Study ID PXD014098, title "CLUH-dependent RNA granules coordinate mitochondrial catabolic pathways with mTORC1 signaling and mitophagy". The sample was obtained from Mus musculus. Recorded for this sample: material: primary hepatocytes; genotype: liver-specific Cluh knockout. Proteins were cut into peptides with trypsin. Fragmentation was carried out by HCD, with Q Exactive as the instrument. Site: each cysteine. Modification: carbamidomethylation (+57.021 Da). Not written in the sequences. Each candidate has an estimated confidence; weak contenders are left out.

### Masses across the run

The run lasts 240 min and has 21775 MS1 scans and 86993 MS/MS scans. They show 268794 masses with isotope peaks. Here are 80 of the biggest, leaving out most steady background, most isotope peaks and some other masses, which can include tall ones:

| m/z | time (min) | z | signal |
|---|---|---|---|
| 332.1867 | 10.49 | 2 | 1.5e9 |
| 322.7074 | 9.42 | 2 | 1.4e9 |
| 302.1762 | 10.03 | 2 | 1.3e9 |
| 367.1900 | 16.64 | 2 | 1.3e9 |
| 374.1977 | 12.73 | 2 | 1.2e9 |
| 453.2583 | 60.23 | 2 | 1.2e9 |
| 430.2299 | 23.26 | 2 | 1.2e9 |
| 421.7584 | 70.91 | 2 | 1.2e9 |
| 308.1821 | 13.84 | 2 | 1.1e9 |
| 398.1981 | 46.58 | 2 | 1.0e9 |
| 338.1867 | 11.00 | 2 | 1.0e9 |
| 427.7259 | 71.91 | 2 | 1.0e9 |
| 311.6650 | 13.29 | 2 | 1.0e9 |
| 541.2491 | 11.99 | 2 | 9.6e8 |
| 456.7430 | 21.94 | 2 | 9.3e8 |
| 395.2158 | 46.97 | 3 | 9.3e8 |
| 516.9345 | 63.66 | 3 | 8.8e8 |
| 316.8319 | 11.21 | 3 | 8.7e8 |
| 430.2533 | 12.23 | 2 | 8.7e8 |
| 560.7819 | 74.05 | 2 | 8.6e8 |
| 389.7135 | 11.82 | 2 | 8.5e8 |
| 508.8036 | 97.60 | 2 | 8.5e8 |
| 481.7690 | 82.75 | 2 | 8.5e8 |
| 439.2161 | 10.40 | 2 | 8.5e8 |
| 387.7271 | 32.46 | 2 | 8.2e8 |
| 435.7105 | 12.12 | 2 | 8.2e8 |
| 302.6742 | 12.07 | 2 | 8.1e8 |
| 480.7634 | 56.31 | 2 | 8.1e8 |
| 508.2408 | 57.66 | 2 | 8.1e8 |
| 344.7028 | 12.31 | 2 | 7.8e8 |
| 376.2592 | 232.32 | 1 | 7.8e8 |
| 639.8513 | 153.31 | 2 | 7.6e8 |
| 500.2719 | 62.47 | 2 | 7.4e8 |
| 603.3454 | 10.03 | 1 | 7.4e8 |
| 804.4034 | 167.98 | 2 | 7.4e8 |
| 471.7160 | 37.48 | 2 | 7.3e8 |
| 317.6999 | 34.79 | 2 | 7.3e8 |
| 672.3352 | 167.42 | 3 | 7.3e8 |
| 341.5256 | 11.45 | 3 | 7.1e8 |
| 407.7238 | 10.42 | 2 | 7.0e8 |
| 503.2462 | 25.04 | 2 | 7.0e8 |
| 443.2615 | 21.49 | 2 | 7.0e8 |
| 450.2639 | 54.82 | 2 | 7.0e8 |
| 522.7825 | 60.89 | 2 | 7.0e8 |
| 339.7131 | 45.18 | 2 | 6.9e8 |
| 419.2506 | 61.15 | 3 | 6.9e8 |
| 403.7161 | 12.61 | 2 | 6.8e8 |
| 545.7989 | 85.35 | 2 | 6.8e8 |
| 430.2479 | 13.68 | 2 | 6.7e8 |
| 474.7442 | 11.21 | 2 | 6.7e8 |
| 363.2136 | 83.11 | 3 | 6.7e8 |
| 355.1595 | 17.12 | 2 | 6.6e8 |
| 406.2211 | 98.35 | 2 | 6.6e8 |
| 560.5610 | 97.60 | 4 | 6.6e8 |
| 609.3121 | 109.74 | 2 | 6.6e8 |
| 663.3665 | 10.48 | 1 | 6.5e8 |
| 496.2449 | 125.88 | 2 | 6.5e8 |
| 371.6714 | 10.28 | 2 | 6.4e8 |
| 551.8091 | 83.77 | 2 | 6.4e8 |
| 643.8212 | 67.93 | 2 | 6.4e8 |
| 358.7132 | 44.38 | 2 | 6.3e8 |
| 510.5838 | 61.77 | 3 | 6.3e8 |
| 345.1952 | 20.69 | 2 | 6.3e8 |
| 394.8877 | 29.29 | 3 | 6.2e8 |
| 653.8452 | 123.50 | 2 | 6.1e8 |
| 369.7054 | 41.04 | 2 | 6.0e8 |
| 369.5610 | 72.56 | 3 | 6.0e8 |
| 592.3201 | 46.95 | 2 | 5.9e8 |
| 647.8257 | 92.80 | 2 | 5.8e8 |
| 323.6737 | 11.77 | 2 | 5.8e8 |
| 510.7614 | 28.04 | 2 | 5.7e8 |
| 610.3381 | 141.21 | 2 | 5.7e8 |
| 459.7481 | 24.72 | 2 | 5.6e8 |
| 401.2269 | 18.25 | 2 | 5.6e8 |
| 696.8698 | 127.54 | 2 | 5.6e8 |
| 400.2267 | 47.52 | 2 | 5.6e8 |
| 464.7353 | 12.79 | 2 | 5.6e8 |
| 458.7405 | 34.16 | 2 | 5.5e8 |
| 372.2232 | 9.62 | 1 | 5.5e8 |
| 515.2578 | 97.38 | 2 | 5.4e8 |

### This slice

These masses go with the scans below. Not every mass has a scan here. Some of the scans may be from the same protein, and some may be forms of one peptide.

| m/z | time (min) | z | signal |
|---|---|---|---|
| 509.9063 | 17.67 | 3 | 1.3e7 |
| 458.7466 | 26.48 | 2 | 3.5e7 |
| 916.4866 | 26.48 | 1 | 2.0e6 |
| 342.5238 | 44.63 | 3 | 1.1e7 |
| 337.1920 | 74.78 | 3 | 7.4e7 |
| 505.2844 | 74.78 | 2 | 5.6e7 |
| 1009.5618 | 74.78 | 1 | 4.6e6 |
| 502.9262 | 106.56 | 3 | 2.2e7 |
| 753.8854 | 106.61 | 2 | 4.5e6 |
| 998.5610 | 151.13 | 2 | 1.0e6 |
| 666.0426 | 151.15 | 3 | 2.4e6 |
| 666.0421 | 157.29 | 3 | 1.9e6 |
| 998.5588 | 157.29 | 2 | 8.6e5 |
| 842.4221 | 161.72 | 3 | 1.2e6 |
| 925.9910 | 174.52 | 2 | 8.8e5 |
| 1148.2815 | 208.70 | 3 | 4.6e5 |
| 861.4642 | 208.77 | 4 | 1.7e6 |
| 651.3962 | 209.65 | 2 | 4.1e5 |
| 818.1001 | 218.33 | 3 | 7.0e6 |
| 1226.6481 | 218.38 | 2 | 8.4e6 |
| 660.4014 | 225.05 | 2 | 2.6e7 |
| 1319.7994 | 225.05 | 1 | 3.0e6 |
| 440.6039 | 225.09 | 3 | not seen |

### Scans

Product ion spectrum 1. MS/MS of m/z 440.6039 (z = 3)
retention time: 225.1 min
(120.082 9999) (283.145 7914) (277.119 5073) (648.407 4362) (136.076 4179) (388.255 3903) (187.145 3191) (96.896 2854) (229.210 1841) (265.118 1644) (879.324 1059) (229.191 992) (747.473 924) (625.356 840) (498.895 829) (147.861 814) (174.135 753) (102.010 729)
Interpretation: TISALSVFLGLAK
Probability correct: 90%
Close rivals: none close
From: Long-chain fatty acid transport protein 5 (Slc27a5, Q4LDG0)
Interpreted peaks: immonium F at 120.082, a2+ at 187.145, y4+ at 388.255, y6+ at 648.407, y7+ at 747.473

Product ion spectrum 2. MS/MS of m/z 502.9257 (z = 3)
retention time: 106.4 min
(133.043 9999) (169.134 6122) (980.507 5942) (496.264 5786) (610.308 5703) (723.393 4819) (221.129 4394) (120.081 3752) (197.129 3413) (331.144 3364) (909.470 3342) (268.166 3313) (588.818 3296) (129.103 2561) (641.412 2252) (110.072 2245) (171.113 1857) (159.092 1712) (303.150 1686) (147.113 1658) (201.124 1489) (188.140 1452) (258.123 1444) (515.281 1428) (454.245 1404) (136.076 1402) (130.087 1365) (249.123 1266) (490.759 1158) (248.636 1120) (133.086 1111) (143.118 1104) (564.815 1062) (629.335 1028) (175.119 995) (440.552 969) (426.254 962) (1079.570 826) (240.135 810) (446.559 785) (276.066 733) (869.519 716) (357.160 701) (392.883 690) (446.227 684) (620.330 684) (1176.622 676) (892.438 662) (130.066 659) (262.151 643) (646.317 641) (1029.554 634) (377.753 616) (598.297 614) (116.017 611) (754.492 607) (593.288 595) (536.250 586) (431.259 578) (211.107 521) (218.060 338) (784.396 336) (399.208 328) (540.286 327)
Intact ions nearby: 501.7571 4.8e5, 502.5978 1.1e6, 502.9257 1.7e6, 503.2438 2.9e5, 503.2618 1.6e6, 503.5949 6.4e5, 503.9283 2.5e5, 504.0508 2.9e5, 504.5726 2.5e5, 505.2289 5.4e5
Interpretation: LGCPVAWINPHSR
Probability correct: 99%
Close rivals: none close
From: Long-chain fatty acid transport protein 5 (Slc27a5, Q4LDG0)
Interpreted peaks: immonium H at 110.072, immonium C(cam) at 133.043, a2+ at 143.118, immonium W at 159.092, int. PV-CO at 169.134, b2+ at 171.113, y1+ at 175.119, int. PV at 197.129, int. GC at 218.060, y4++ at 248.636, int. AW at 258.123, y2+ at 262.151, int. PVA at 268.166, a3+ at 303.150, b3+ at 331.144, int. CPV at 357.160, y10+++ at 392.883, y3+ at 399.208, y7-H2O++ at 446.227, int. PVAW at 454.245, y8++ at 490.759, y4+ at 496.264, y9++ at 540.286, y10++ at 588.818, y5-NH3+ at 593.288, b6+ at 598.297, y5+ at 610.308, y6+ at 723.393, y7-NH3+ at 892.438, y7+ at 909.470, y8+ at 980.507, y9+ at 1079.570, y10+ at 1176.622

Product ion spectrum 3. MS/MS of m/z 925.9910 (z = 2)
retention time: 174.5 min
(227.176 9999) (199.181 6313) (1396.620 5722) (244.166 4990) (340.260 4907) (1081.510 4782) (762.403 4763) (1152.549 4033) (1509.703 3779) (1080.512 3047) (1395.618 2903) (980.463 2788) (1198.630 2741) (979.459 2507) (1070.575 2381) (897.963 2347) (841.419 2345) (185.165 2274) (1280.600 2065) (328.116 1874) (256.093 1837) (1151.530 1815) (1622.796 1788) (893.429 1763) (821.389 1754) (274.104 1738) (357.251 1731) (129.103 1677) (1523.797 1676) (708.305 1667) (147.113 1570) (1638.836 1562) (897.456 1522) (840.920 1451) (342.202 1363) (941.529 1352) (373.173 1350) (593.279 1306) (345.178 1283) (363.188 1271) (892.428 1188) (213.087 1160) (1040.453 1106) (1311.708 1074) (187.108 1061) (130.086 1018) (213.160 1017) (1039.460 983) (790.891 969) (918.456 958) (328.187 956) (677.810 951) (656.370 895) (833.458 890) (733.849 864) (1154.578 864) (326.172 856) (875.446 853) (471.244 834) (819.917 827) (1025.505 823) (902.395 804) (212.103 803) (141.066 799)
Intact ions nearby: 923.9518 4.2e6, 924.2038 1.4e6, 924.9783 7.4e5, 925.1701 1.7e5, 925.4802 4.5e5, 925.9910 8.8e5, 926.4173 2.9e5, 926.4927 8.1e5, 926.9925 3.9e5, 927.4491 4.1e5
Interpretation: IVDPDLQENLEEVLPK
Probability correct: 99%
Close rivals: none close
From: Long-chain fatty acid transport protein 5 (Slc27a5, Q4LDG0)
Interpreted peaks: y1-H2O+ at 129.103, y1-NH3+ at 130.086, y1+ at 147.113, a2+ at 185.165, b2+ at 213.160, y2+ at 244.166, int. PDL at 326.172, int. DPD at 328.116, b3+ at 328.187, int. EVL at 342.202, y3+ at 357.251, int. LEEV at 471.244, y13++ at 762.403, y14++ at 819.917, b8-NH3+ at 893.429, y8+ at 941.529, y9+ at 1070.575, y10+ at 1198.630, y11+ at 1311.708, y13+ at 1523.797, y14+ at 1638.836

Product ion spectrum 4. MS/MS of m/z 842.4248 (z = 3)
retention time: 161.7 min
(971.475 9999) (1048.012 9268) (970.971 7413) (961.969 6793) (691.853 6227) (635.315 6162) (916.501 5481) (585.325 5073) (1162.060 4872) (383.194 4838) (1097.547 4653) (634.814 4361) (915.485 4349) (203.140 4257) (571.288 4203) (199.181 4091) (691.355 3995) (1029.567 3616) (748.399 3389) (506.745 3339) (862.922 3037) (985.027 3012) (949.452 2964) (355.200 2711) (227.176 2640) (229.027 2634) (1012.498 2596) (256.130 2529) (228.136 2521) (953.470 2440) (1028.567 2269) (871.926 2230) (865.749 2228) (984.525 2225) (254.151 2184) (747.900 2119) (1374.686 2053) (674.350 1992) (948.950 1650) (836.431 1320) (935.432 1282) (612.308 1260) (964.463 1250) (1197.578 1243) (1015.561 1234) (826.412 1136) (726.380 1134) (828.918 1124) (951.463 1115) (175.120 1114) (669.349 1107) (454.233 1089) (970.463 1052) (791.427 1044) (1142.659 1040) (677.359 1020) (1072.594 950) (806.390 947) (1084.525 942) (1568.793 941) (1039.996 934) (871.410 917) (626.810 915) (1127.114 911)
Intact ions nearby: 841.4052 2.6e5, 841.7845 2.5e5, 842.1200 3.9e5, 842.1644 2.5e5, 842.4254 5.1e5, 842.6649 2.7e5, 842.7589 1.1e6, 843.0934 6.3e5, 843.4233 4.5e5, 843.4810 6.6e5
Interpretation: LLAENIHCFYLGHSSPTPGVEAL
Probability correct: 99%
Close rivals: none close
From: Long-chain fatty acid transport protein 5 (Slc27a5, Q4LDG0)
Interpreted peaks: a2+ at 199.181, y2+ at 203.140, b2+ at 227.176, int. PGV at 254.151, int. TPG at 256.130, int. TPGV at 355.200, int. SPTP at 383.194, int. PGVEA at 454.233, y6+ at 585.325, b7+ at 791.427, p-H2O+++ at 836.431, b15-H2O++ at 862.922, b15++ at 871.926, b8+ at 951.463, b17-H2O++ at 961.969, b17++ at 970.971, b17++ isotope at 971.475, b19++ at 1048.012, b20++ at 1097.547, b21++ at 1162.060, b22++ at 1197.578, b11+ at 1374.686, b13+ at 1568.793

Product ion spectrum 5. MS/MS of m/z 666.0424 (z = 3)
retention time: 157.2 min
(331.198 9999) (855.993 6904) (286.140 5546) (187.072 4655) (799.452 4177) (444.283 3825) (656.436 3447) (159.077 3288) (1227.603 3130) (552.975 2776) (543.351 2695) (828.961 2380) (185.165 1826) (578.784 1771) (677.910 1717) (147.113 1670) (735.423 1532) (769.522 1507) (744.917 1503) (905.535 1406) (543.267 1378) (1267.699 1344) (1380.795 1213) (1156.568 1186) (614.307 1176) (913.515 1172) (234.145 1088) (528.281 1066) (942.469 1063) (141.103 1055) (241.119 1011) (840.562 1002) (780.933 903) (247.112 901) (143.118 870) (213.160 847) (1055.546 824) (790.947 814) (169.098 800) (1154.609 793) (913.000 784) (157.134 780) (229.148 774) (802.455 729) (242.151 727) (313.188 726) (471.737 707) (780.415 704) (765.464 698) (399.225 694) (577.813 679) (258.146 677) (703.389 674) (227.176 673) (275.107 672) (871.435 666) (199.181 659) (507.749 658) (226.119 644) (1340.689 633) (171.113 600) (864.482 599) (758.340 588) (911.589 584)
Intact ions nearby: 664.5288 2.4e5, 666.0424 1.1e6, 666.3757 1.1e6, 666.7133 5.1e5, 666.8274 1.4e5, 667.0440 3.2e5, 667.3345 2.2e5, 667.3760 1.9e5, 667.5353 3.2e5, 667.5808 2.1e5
Interpretation: DAVIQN[+0.9840]TRDAAAILVLPSK
Probability correct: 95%
Close rivals: none close
From: Long-chain fatty acid transport protein 5 (Slc27a5, Q4LDG0)
Interpreted peaks: int. AV-CO at 143.118, y1+ at 147.113, a2+ at 159.077, int. AV at 171.113, int. VI-CO at 185.165, b2+ at 187.072, int. IL-CO at 199.181, int. VI at 213.160, int. IL at 227.176, y2+ at 234.145, int. IQ at 242.151, a3+ at 258.146, b3+ at 286.140, y3-H2O+ at 313.188, y3+ at 331.198, b4+ at 399.225, y4+ at 444.283, b9++ at 507.749, b10++ at 543.267, y5+ at 543.351, b11++ at 578.784, b12++ at 614.307, y6+ at 656.436, y13++ at 677.910, y14++ at 735.423, y7+ at 769.522, y15-NH3++ at 790.947, y15++ at 799.452, y8+ at 840.562, y16++ at 855.993, y17++ at 905.535, y9+ at 911.589, b11+ at 1156.568, b12+ at 1227.603, b13+ at 1340.689

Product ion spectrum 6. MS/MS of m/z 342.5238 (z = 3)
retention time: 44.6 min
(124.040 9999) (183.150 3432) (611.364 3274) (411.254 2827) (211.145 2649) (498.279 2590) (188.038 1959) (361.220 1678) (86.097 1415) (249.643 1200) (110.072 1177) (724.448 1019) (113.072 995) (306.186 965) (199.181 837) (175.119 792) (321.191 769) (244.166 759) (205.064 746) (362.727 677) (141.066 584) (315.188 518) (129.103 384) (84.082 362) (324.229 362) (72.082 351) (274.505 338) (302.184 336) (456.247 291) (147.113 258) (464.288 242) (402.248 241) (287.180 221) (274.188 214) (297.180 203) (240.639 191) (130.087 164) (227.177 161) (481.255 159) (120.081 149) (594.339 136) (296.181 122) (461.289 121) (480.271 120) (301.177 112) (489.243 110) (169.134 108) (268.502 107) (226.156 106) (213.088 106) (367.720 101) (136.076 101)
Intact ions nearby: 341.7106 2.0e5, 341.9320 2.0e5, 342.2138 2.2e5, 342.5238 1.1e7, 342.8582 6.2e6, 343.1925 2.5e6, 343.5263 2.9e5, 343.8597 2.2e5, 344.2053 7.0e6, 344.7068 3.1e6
Interpretation: GM[+15.9949]PLLHSVR
Probability correct: 99%
Close rivals: none close
From: Long-chain fatty acid transport protein 5 (Slc27a5, Q4LDG0)
Interpreted peaks: immonium V at 72.082, immonium L/I at 86.097, immonium H at 110.072, b2-CH4SO+ at 141.066, y1+ at 175.119, int. PL-CO at 183.150, int. LL-CO at 199.181, b2+ at 205.064, int. PL at 211.145, int. LL at 227.177, y4-H2O++ at 240.639, y4++ at 249.643, y2+ at 274.188, y7+++ at 274.505, y5-H2O++ at 297.180, y5++ at 306.186, p-CH4SO+++ at 321.191, int. PLL at 324.229, y3+ at 361.220, y6++ at 362.727, y7-H2O++ at 402.248, y7++ at 411.254, int. PLLH at 461.289, b5-CH4SO+ at 464.288, y4-H2O+ at 480.271, y4-NH3+ at 481.255, y4+ at 498.279, y5-NH3+ at 594.339, y5+ at 611.364, y6+ at 724.448

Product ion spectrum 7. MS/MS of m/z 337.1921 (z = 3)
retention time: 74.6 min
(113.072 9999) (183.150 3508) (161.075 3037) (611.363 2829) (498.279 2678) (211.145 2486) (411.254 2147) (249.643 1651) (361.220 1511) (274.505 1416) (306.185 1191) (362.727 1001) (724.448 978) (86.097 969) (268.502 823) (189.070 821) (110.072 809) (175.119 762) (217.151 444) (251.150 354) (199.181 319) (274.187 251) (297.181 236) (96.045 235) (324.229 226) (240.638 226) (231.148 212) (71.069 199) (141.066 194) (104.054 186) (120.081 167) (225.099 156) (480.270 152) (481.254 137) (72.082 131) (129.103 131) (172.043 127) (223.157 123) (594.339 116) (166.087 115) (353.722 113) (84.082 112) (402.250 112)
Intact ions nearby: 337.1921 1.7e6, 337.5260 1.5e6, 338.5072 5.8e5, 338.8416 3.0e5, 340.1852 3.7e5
Against scan 6, the neutral mass is about 16.00 Da lighter. Shared peaks include scan 6's y4+, y4++, y5+, y5++, y6+, y6++, y7++ and y7+++. Moved by the same mass: scan 6's b2+ to 189.070.
Interpretation: GMPLLHSVR
Probability correct: 99%
Close rivals: none close
From: Long-chain fatty acid transport protein 5 (Slc27a5, Q4LDG0)
Interpreted peaks: immonium V at 72.082, immonium L/I at 86.097, immonium M at 104.054, immonium H at 110.072, a2+ at 161.075, y1+ at 175.119, int. PL-CO at 183.150, b2+ at 189.070, int. PL at 211.145, int. LH-CO at 223.157, int. HS at 225.099, y4-H2O++ at 240.638, y4++ at 249.643, int. LH at 251.150, y2+ at 274.187, y7+++ at 274.505, y5-H2O++ at 297.181, y5++ at 306.185, int. PLL at 324.229, y6-H2O++ at 353.722, y3+ at 361.220, y6++ at 362.727, y7-H2O++ at 402.250, y7++ at 411.254, y4-H2O+ at 480.270, y4-NH3+ at 481.254, y4+ at 498.279, y5-NH3+ at 594.339, y5+ at 611.363, y6+ at 724.448

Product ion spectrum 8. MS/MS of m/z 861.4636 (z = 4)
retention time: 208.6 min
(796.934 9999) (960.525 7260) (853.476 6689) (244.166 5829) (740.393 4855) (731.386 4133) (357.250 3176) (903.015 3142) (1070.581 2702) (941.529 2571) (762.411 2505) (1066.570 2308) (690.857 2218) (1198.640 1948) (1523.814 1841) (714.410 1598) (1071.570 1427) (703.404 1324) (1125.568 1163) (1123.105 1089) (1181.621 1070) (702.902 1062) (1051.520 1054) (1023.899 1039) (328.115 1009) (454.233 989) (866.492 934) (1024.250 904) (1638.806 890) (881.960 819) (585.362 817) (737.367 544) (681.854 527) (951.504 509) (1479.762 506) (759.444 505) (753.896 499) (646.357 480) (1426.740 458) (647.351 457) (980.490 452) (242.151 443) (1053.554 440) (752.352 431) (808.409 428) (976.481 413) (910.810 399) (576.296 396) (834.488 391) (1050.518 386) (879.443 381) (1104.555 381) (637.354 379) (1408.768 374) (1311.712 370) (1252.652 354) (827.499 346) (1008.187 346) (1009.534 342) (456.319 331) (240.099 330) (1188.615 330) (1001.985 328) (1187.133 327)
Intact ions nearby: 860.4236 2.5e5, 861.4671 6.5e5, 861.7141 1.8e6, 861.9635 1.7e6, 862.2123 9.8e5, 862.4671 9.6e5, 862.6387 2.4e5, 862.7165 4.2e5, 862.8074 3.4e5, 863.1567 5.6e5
Compared with scan 3, the neutral mass is about 1591.86 Da heavier. Shared peaks include scan 3's y3+, y8+, y9+, y10+, y11+, y13+, y13++ and y14+.
Interpretation: GMPLLHSVRSSGASVLIVDPDLQENLEEVLPK
Probability correct: 99%
Close rivals: none close
From: Long-chain fatty acid transport protein 5 (Slc27a5, Q4LDG0)
Interpreted peaks: int. LQ at 242.151, y2+ at 244.166, int. DPD at 328.115, y3+ at 357.250, int. PDLQ at 454.233, y4+ at 456.319, y5+ at 585.362, b13++ at 647.351, b14-H2O++ at 681.854, b14++ at 690.857, y6+ at 714.410, b15-H2O++ at 731.386, b15++ at 740.393, y13-NH3++ at 753.896, y13++ at 762.411, b16++ at 796.934, y7+ at 827.499, b17++ at 853.476, b18++ at 903.015, y8+ at 941.529, b19-H2O++ at 951.504, b19++ at 960.525, y9-NH3+ at 1053.554, b21++ at 1066.570, y9+ at 1070.581, b22++ at 1123.105, y10-NH3+ at 1181.621, b23++ at 1187.133, y10+ at 1198.640, y11+ at 1311.712, y12+ at 1426.740, b15+ at 1479.762, y13+ at 1523.814, y14+ at 1638.806

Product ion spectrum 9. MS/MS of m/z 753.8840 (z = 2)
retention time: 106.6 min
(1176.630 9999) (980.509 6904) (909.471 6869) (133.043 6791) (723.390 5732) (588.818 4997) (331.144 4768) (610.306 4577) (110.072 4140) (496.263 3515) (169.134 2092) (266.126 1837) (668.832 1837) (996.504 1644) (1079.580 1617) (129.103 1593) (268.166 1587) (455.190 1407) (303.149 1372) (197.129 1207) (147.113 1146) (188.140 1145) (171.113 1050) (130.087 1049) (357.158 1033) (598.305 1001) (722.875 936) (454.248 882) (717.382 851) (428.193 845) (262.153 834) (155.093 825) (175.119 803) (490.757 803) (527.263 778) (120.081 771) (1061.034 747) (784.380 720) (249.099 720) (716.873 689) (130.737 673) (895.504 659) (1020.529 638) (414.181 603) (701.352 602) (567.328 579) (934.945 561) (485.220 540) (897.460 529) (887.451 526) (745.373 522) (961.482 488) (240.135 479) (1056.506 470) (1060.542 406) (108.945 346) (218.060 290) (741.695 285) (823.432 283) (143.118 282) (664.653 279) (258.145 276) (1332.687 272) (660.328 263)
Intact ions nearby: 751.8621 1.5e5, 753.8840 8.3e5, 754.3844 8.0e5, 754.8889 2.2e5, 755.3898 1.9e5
Same neutral mass as scan 2, at another charge and at about the same time. Recurring here: scan 2's y5+, y6+, y7+, y8+, y8++, y9+, y10+ and y10++.
Interpretation: LGCPVAWINPHSR
Probability correct: 99%
Close rivals: none close
From: Long-chain fatty acid transport protein 5 (Slc27a5, Q4LDG0)
Interpreted peaks: immonium H at 110.072, immonium C(cam) at 133.043, a2+ at 143.118, int. PV-CO at 169.134, b2+ at 171.113, y1+ at 175.119, int. PV at 197.129, int. GC at 218.060, y2+ at 262.153, int. PVA at 268.166, a3+ at 303.149, b3+ at 331.144, int. CPV at 357.158, int. GCPV at 414.181, b4+ at 428.193, int. PVAW at 454.248, y8++ at 490.757, y4+ at 496.263, b5+ at 527.263, int. PVAWI at 567.328, y10++ at 588.818, b6+ at 598.305, y5+ at 610.306, y11++ at 668.832, y6+ at 723.390, p-NH3++ at 745.373, b7+ at 784.380, b8+ at 897.460, y7+ at 909.471, y8+ at 980.509, y9+ at 1079.580, y10+ at 1176.630

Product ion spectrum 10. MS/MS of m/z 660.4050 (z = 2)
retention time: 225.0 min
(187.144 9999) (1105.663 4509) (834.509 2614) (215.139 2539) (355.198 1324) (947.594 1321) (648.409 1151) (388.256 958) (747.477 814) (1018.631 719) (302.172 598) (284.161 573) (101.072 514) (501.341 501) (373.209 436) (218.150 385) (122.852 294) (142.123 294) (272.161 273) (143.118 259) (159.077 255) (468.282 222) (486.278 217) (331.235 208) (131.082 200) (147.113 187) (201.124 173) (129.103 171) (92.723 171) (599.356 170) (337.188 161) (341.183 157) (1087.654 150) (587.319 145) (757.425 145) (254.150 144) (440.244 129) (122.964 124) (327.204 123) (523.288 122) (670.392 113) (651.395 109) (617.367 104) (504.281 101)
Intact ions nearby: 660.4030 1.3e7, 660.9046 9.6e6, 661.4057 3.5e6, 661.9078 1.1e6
Same neutral mass as scan 1, in a different charge state and at about the same time. Recurring here: that scan's y4+, y6+ and y7+.
Interpretation: TISALSVFLGLAK
Probability correct: 90%
Close rivals: none close
From: Long-chain fatty acid transport protein 5 (Slc27a5, Q4LDG0)
Interpreted peaks: y1-H2O+ at 129.103, int. SA-CO at 131.082, y1+ at 147.113, int. SA at 159.077, a2+ at 187.144, y2-NH3+ at 201.124, b2+ at 215.139, y2+ at 218.150, int. ISA-H2O at 254.150, int. ISA at 272.161, b3-H2O+ at 284.161, b3+ at 302.172, y3+ at 331.235, b4-H2O+ at 355.198, b4+ at 373.209, y4+ at 388.256, b5-H2O+ at 468.282, y5+ at 501.341, y6+ at 648.409, p-H2O++ at 651.395, y7+ at 747.477, y8+ at 834.509, y9+ at 947.594, y10+ at 1018.631, y11-H2O+ at 1087.654, y11+ at 1105.663

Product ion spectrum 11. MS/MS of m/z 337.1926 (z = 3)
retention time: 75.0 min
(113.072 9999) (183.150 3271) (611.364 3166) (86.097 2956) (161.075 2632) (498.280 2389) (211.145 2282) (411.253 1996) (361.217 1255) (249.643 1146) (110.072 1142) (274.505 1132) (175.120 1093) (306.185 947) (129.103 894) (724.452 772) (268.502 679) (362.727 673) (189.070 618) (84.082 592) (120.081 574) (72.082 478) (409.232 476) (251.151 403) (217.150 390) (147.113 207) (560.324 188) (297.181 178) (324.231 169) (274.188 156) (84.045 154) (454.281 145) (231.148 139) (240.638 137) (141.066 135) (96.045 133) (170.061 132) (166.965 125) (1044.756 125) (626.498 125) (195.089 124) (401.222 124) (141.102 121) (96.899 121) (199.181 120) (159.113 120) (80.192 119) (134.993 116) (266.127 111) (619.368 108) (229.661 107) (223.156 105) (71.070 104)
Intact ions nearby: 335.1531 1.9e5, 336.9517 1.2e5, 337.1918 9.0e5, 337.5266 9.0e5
Same precursor as scan 7 and at about the same time. Recurring here: scan 7's y4+, y4++, y5+, y5++, y6+, y6++, y7++ and y7+++.
Interpretation: GMPLLHSVR
Probability correct: 99%
Close rivals: none close
From: Long-chain fatty acid transport protein 5 (Slc27a5, Q4LDG0)
Interpreted peaks: immonium V at 72.082, immonium L/I at 86.097, immonium H at 110.072, a2+ at 161.075, y1+ at 175.120, int. PL-CO at 183.150, b2+ at 189.070, int. PL at 211.145, int. LH-CO at 223.156, y4-H2O++ at 240.638, y4++ at 249.643, int. LH at 251.151, y2+ at 274.188, y7+++ at 274.505, y5-H2O++ at 297.181, y5++ at 306.185, int. PLL at 324.231, y3+ at 361.217, y6++ at 362.727, y7++ at 411.253, y4+ at 498.280, y5+ at 611.364, y6+ at 724.452

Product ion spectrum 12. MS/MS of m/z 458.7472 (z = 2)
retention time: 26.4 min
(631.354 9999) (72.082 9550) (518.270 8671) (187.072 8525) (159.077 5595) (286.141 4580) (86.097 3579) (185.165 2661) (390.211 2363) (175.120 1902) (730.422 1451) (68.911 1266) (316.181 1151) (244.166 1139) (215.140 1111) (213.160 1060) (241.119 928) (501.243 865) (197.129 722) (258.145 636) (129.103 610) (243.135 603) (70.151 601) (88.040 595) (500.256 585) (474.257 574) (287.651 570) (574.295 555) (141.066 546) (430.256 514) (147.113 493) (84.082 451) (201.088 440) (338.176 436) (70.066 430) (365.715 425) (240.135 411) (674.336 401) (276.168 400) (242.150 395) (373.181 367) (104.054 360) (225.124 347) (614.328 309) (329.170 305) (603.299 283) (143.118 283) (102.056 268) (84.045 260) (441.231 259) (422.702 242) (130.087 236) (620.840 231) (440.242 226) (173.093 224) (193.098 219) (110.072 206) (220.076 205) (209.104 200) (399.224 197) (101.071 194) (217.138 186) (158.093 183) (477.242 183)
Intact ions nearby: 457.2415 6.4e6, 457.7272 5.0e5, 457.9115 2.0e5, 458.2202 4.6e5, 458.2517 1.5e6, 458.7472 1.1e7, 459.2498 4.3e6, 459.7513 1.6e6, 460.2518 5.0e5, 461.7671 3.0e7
Against scan 5, this peptide measures about 1079.63 Da lighter. Shared peaks include scan 5's b2+, b3+ and b4+. Shifted by that mass, divided by the ion's charge: that scan's y16++ to 316.181 (y5++ here), y17++ to 365.715 (y6++ here).
Interpretation: DAVIQNTR
Probability correct: 99%
Close rivals: none close
From: Long-chain fatty acid transport protein 5 (Slc27a5, Q4LDG0)
Interpreted peaks: immonium V at 72.082, immonium Q-NH3 at 84.045, immonium L/I at 86.097, a1+ at 88.040, immonium Q at 101.071, y1-NH3+ at 158.093, a2+ at 159.077, y1+ at 175.120, int. VI-CO at 185.165, b2+ at 187.072, int. VI at 213.160, int. IQ at 242.150, a3+ at 258.145, y2+ at 276.168, b3+ at 286.141, y5++ at 316.181, y6++ at 365.715, y3-NH3+ at 373.181, y3+ at 390.211, b4+ at 399.224, y4-H2O+ at 500.256, y4-NH3+ at 501.243, y4+ at 518.270, y5-NH3+ at 614.328, y5+ at 631.354, y6+ at 730.422

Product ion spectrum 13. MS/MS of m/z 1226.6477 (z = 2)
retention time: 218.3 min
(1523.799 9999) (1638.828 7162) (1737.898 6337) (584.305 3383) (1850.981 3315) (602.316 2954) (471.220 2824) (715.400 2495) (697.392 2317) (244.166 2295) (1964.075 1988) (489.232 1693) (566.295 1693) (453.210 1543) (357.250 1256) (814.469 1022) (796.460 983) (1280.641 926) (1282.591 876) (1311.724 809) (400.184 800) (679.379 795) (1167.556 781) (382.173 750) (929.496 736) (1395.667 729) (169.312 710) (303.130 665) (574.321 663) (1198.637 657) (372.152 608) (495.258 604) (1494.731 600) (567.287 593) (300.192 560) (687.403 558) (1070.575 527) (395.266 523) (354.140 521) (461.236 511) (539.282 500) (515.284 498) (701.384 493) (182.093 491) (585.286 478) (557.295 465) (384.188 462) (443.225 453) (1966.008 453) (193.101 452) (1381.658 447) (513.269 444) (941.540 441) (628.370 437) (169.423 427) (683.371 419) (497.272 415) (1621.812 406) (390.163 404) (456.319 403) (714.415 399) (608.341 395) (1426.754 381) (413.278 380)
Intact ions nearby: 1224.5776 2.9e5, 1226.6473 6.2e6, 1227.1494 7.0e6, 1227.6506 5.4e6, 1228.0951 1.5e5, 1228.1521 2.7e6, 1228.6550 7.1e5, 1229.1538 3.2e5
Relative to scan 3, this peptide measures about 601.31 Da heavier. Shared peaks include scan 3's y2+, y3+, y8+, y9+, y10+, y11+, y13+ and y14+. Moved by the same mass: scan 3's b2+ to 814.469 (b9+ here), b3+ to 929.496 (b10+ here).
Interpretation: SSGASVLIVDPDLQENLEEVLPK
Probability correct: 99%
Close rivals: none close
From: Long-chain fatty acid transport protein 5 (Slc27a5, Q4LDG0)
Interpreted peaks: y2+ at 244.166, int. SVL at 300.192, b4+ at 303.130, y3+ at 357.250, b5-H2O+ at 372.152, b5+ at 390.163, int. SVLI at 413.278, y4+ at 456.319, a6+ at 461.236, b6-H2O+ at 471.220, b6+ at 489.232, a7+ at 574.321, b7-H2O+ at 584.305, b7+ at 602.316, a8+ at 687.403, b8-H2O+ at 697.392, b8+ at 715.400, b9-H2O+ at 796.460, b9+ at 814.469, b10+ at 929.496, y8+ at 941.540, y9+ at 1070.575, y10+ at 1198.637, y11+ at 1311.724, y12+ at 1426.754, b15-NH3+ at 1494.731, y13+ at 1523.799, y14-NH3+ at 1621.812, y14+ at 1638.828, y15+ at 1737.898, y16+ at 1850.981, y17+ at 1964.075

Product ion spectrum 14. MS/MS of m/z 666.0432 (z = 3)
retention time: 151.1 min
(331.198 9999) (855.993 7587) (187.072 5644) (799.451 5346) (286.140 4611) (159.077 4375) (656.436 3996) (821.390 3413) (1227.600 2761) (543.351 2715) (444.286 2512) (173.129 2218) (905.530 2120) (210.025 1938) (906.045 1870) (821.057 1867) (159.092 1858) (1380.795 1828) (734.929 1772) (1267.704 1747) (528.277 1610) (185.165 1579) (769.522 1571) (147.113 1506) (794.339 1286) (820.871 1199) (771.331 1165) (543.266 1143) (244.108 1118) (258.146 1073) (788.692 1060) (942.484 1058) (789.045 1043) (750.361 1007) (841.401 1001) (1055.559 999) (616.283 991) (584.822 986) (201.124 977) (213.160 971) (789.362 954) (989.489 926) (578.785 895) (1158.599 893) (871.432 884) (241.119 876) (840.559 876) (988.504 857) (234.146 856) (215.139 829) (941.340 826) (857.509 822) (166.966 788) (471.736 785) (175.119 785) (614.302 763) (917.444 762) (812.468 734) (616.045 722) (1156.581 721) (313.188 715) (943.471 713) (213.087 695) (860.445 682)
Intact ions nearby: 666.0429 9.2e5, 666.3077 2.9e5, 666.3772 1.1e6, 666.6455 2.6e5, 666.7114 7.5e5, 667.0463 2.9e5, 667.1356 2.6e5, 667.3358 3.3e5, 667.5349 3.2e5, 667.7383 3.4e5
Same precursor as scan 5, but 6 min earlier. A modification may sit on another residue here, which would move the fragments between the two sites. Shared peaks include that scan's y4+, y5+, y6+, y7+, y8+, y15++, y16++ and y17++.
Interpretation: DAVIQ[+0.9840]NTRDAAAILVLPSK
Probability correct: 98%
Close rivals: none close
From: Long-chain fatty acid transport protein 5 (Slc27a5, Q4LDG0)
Interpreted peaks: y1+ at 147.113, a2+ at 159.077, int. VI-CO at 185.165, b2+ at 187.072, int. VI at 213.160, y2+ at 234.146, a3+ at 258.146, b3+ at 286.140, y3-H2O+ at 313.188, y3+ at 331.198, y4+ at 444.286, b10++ at 543.266, y5+ at 543.351, b11++ at 578.785, b12++ at 614.302, y6+ at 656.436, y14++ at 734.929, y7+ at 769.522, y15++ at 799.451, y8+ at 840.559, y16++ at 855.993, y17++ at 905.530, b12+ at 1227.600

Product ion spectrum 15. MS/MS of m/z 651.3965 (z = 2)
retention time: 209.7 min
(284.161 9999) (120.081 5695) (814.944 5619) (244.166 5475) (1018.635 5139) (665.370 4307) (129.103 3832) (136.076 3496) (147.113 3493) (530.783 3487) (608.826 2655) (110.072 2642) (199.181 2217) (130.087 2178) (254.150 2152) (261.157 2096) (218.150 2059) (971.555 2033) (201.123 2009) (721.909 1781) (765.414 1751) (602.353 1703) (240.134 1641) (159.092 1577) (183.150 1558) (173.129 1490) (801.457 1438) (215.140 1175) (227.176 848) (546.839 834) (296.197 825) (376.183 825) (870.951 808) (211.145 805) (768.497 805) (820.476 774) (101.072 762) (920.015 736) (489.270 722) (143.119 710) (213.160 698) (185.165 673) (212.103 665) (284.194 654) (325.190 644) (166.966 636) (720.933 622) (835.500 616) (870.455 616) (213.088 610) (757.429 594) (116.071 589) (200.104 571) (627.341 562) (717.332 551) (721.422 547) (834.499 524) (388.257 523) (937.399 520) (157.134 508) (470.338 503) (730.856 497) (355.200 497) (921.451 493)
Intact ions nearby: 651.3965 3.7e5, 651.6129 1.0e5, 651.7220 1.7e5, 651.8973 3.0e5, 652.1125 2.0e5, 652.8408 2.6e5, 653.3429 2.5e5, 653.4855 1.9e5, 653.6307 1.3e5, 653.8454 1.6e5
Compared with scan 10, this peptide measures about 18.02 Da lighter. Recurring here: scan 10's b2+, y1+, y2+, y4+ and y10+. Shifted by that mass: scan 10's b3+ to 284.161, b4+ to 355.200.
Interpretation: TIS[-18.0106]ALSVFLGLAK
Probability correct: 80%
Close rivals: none close
From: Long-chain fatty acid transport protein 5 (Slc27a5, Q4LDG0), if the peptide is right
Interpreted peaks: immonium F at 120.081, y1-H2O+ at 129.103, y1-NH3+ at 130.087, y1+ at 147.113, y2-NH3+ at 201.123, b2+ at 215.140, y2+ at 218.150, int. IS[-18.0106]A at 254.150, b3+ at 284.161, b4+ at 355.200, y4+ at 388.257, b8+ at 801.457, b10+ at 971.555, y10+ at 1018.635

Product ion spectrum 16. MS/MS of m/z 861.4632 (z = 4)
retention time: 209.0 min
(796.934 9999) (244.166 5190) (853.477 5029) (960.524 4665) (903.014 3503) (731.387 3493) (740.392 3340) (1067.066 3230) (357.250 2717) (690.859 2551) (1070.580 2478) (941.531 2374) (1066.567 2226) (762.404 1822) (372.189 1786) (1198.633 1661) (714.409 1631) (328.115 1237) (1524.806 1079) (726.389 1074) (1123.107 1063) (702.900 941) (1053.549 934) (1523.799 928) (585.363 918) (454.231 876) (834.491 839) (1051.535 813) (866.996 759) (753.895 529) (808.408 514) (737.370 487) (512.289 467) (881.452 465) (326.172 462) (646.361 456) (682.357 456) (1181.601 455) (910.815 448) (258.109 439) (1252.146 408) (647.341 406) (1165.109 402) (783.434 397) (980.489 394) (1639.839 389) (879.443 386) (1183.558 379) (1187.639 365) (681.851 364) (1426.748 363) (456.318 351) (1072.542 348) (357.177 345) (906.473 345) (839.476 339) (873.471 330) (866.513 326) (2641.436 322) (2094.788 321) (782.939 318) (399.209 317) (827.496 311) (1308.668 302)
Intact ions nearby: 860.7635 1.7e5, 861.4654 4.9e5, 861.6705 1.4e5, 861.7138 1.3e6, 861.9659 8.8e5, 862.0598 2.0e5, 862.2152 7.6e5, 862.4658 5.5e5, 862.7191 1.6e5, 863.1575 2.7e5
Same precursor as scan 8 and at about the same time. Shared peaks include scan 8's y6+, y7+, y8+, y9+, y10+, y12+, y13+ and y13++.
Interpretation: GMPLLHSVRSSGASVLIVDPDLQENLEEVLPK
Probability correct: 99%
Close rivals: none close
From: Long-chain fatty acid transport protein 5 (Slc27a5, Q4LDG0)
Interpreted peaks: y2+ at 244.166, int. QE at 258.109, int. PDL at 326.172, int. DPD at 328.115, int. DLQ at 357.177, y3+ at 357.250, b4+ at 399.209, int. PDLQ at 454.231, y4+ at 456.318, b5+ at 512.289, y5+ at 585.363, b13++ at 647.341, b14-H2O++ at 681.851, b14-H2O++ isotope at 682.357, b14++ at 690.859, y6+ at 714.409, b15-H2O++ at 731.387, b15++ at 740.392, y13-NH3++ at 753.895, y13++ at 762.404, b16++ at 796.934, y7+ at 827.496, b17++ at 853.477, b18++ at 903.014, y8+ at 941.531, b19++ at 960.524, y9-NH3+ at 1053.549, b21++ at 1066.567, y19-NH3++ at 1067.066, y9+ at 1070.580, b22++ at 1123.107, y10-NH3+ at 1181.601, y10+ at 1198.633, b25++ at 1308.668, y12+ at 1426.748, y13+ at 1523.799, y13+ isotope at 1524.806

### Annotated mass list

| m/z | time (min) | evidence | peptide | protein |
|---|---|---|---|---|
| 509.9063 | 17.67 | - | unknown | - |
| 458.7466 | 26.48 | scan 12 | DAVIQNTR | Slc27a5 |
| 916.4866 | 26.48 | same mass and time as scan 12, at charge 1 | DAVIQNTR | Slc27a5 |
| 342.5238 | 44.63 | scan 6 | GM[+15.9949]PLLHSVR | Slc27a5 |
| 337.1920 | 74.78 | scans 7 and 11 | GMPLLHSVR | Slc27a5 |
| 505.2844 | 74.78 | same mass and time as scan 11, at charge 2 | GMPLLHSVR | Slc27a5 |
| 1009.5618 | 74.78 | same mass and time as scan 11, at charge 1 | GMPLLHSVR | Slc27a5 |
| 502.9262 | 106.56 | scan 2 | LGCPVAWINPHSR | Slc27a5 |
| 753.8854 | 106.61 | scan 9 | LGCPVAWINPHSR | Slc27a5 |
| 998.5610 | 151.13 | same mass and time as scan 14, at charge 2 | DAVIQ[+0.9840]NTRDAAAILVLPSK | Slc27a5 |
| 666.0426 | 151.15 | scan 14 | DAVIQ[+0.9840]NTRDAAAILVLPSK | Slc27a5 |
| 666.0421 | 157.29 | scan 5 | DAVIQN[+0.9840]TRDAAAILVLPSK | Slc27a5 |
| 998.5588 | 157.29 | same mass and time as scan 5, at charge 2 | DAVIQN[+0.9840]TRDAAAILVLPSK | Slc27a5 |
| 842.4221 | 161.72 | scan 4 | LLAENIHCFYLGHSSPTPGVEAL | Slc27a5 |
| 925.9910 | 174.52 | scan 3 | IVDPDLQENLEEVLPK | Slc27a5 |
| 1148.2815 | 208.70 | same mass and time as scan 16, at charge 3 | GMPLLHSVRSSGASVLIVDPDLQENLEEVLPK | Slc27a5 |
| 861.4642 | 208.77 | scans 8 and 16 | GMPLLHSVRSSGASVLIVDPDLQENLEEVLPK | Slc27a5 |
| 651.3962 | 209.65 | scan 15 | TIS[-18.0106]ALSVFLGLAK (uncertain) | Slc27a5, if the peptide is right |
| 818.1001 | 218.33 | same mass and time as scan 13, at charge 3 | SSGASVLIVDPDLQENLEEVLPK | Slc27a5 |
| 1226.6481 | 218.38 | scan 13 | SSGASVLIVDPDLQENLEEVLPK | Slc27a5 |
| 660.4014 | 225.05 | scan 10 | TISALSVFLGLAK | Slc27a5 |
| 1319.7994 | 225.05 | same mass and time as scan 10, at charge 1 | TISALSVFLGLAK | Slc27a5 |
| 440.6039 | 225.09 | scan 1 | TISALSVFLGLAK | Slc27a5 |

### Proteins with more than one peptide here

- Scans 1, 2, 3, 4, 5, 6, 7, 8, 9, 10, 11, 12, 13, 14 and 16: 9 peptides of Long-chain fatty acid transport protein 5 (Slc27a5, Q4LDG0). These scans cover residues 164-263 of its 689 residues. Scan 15 may belong here too.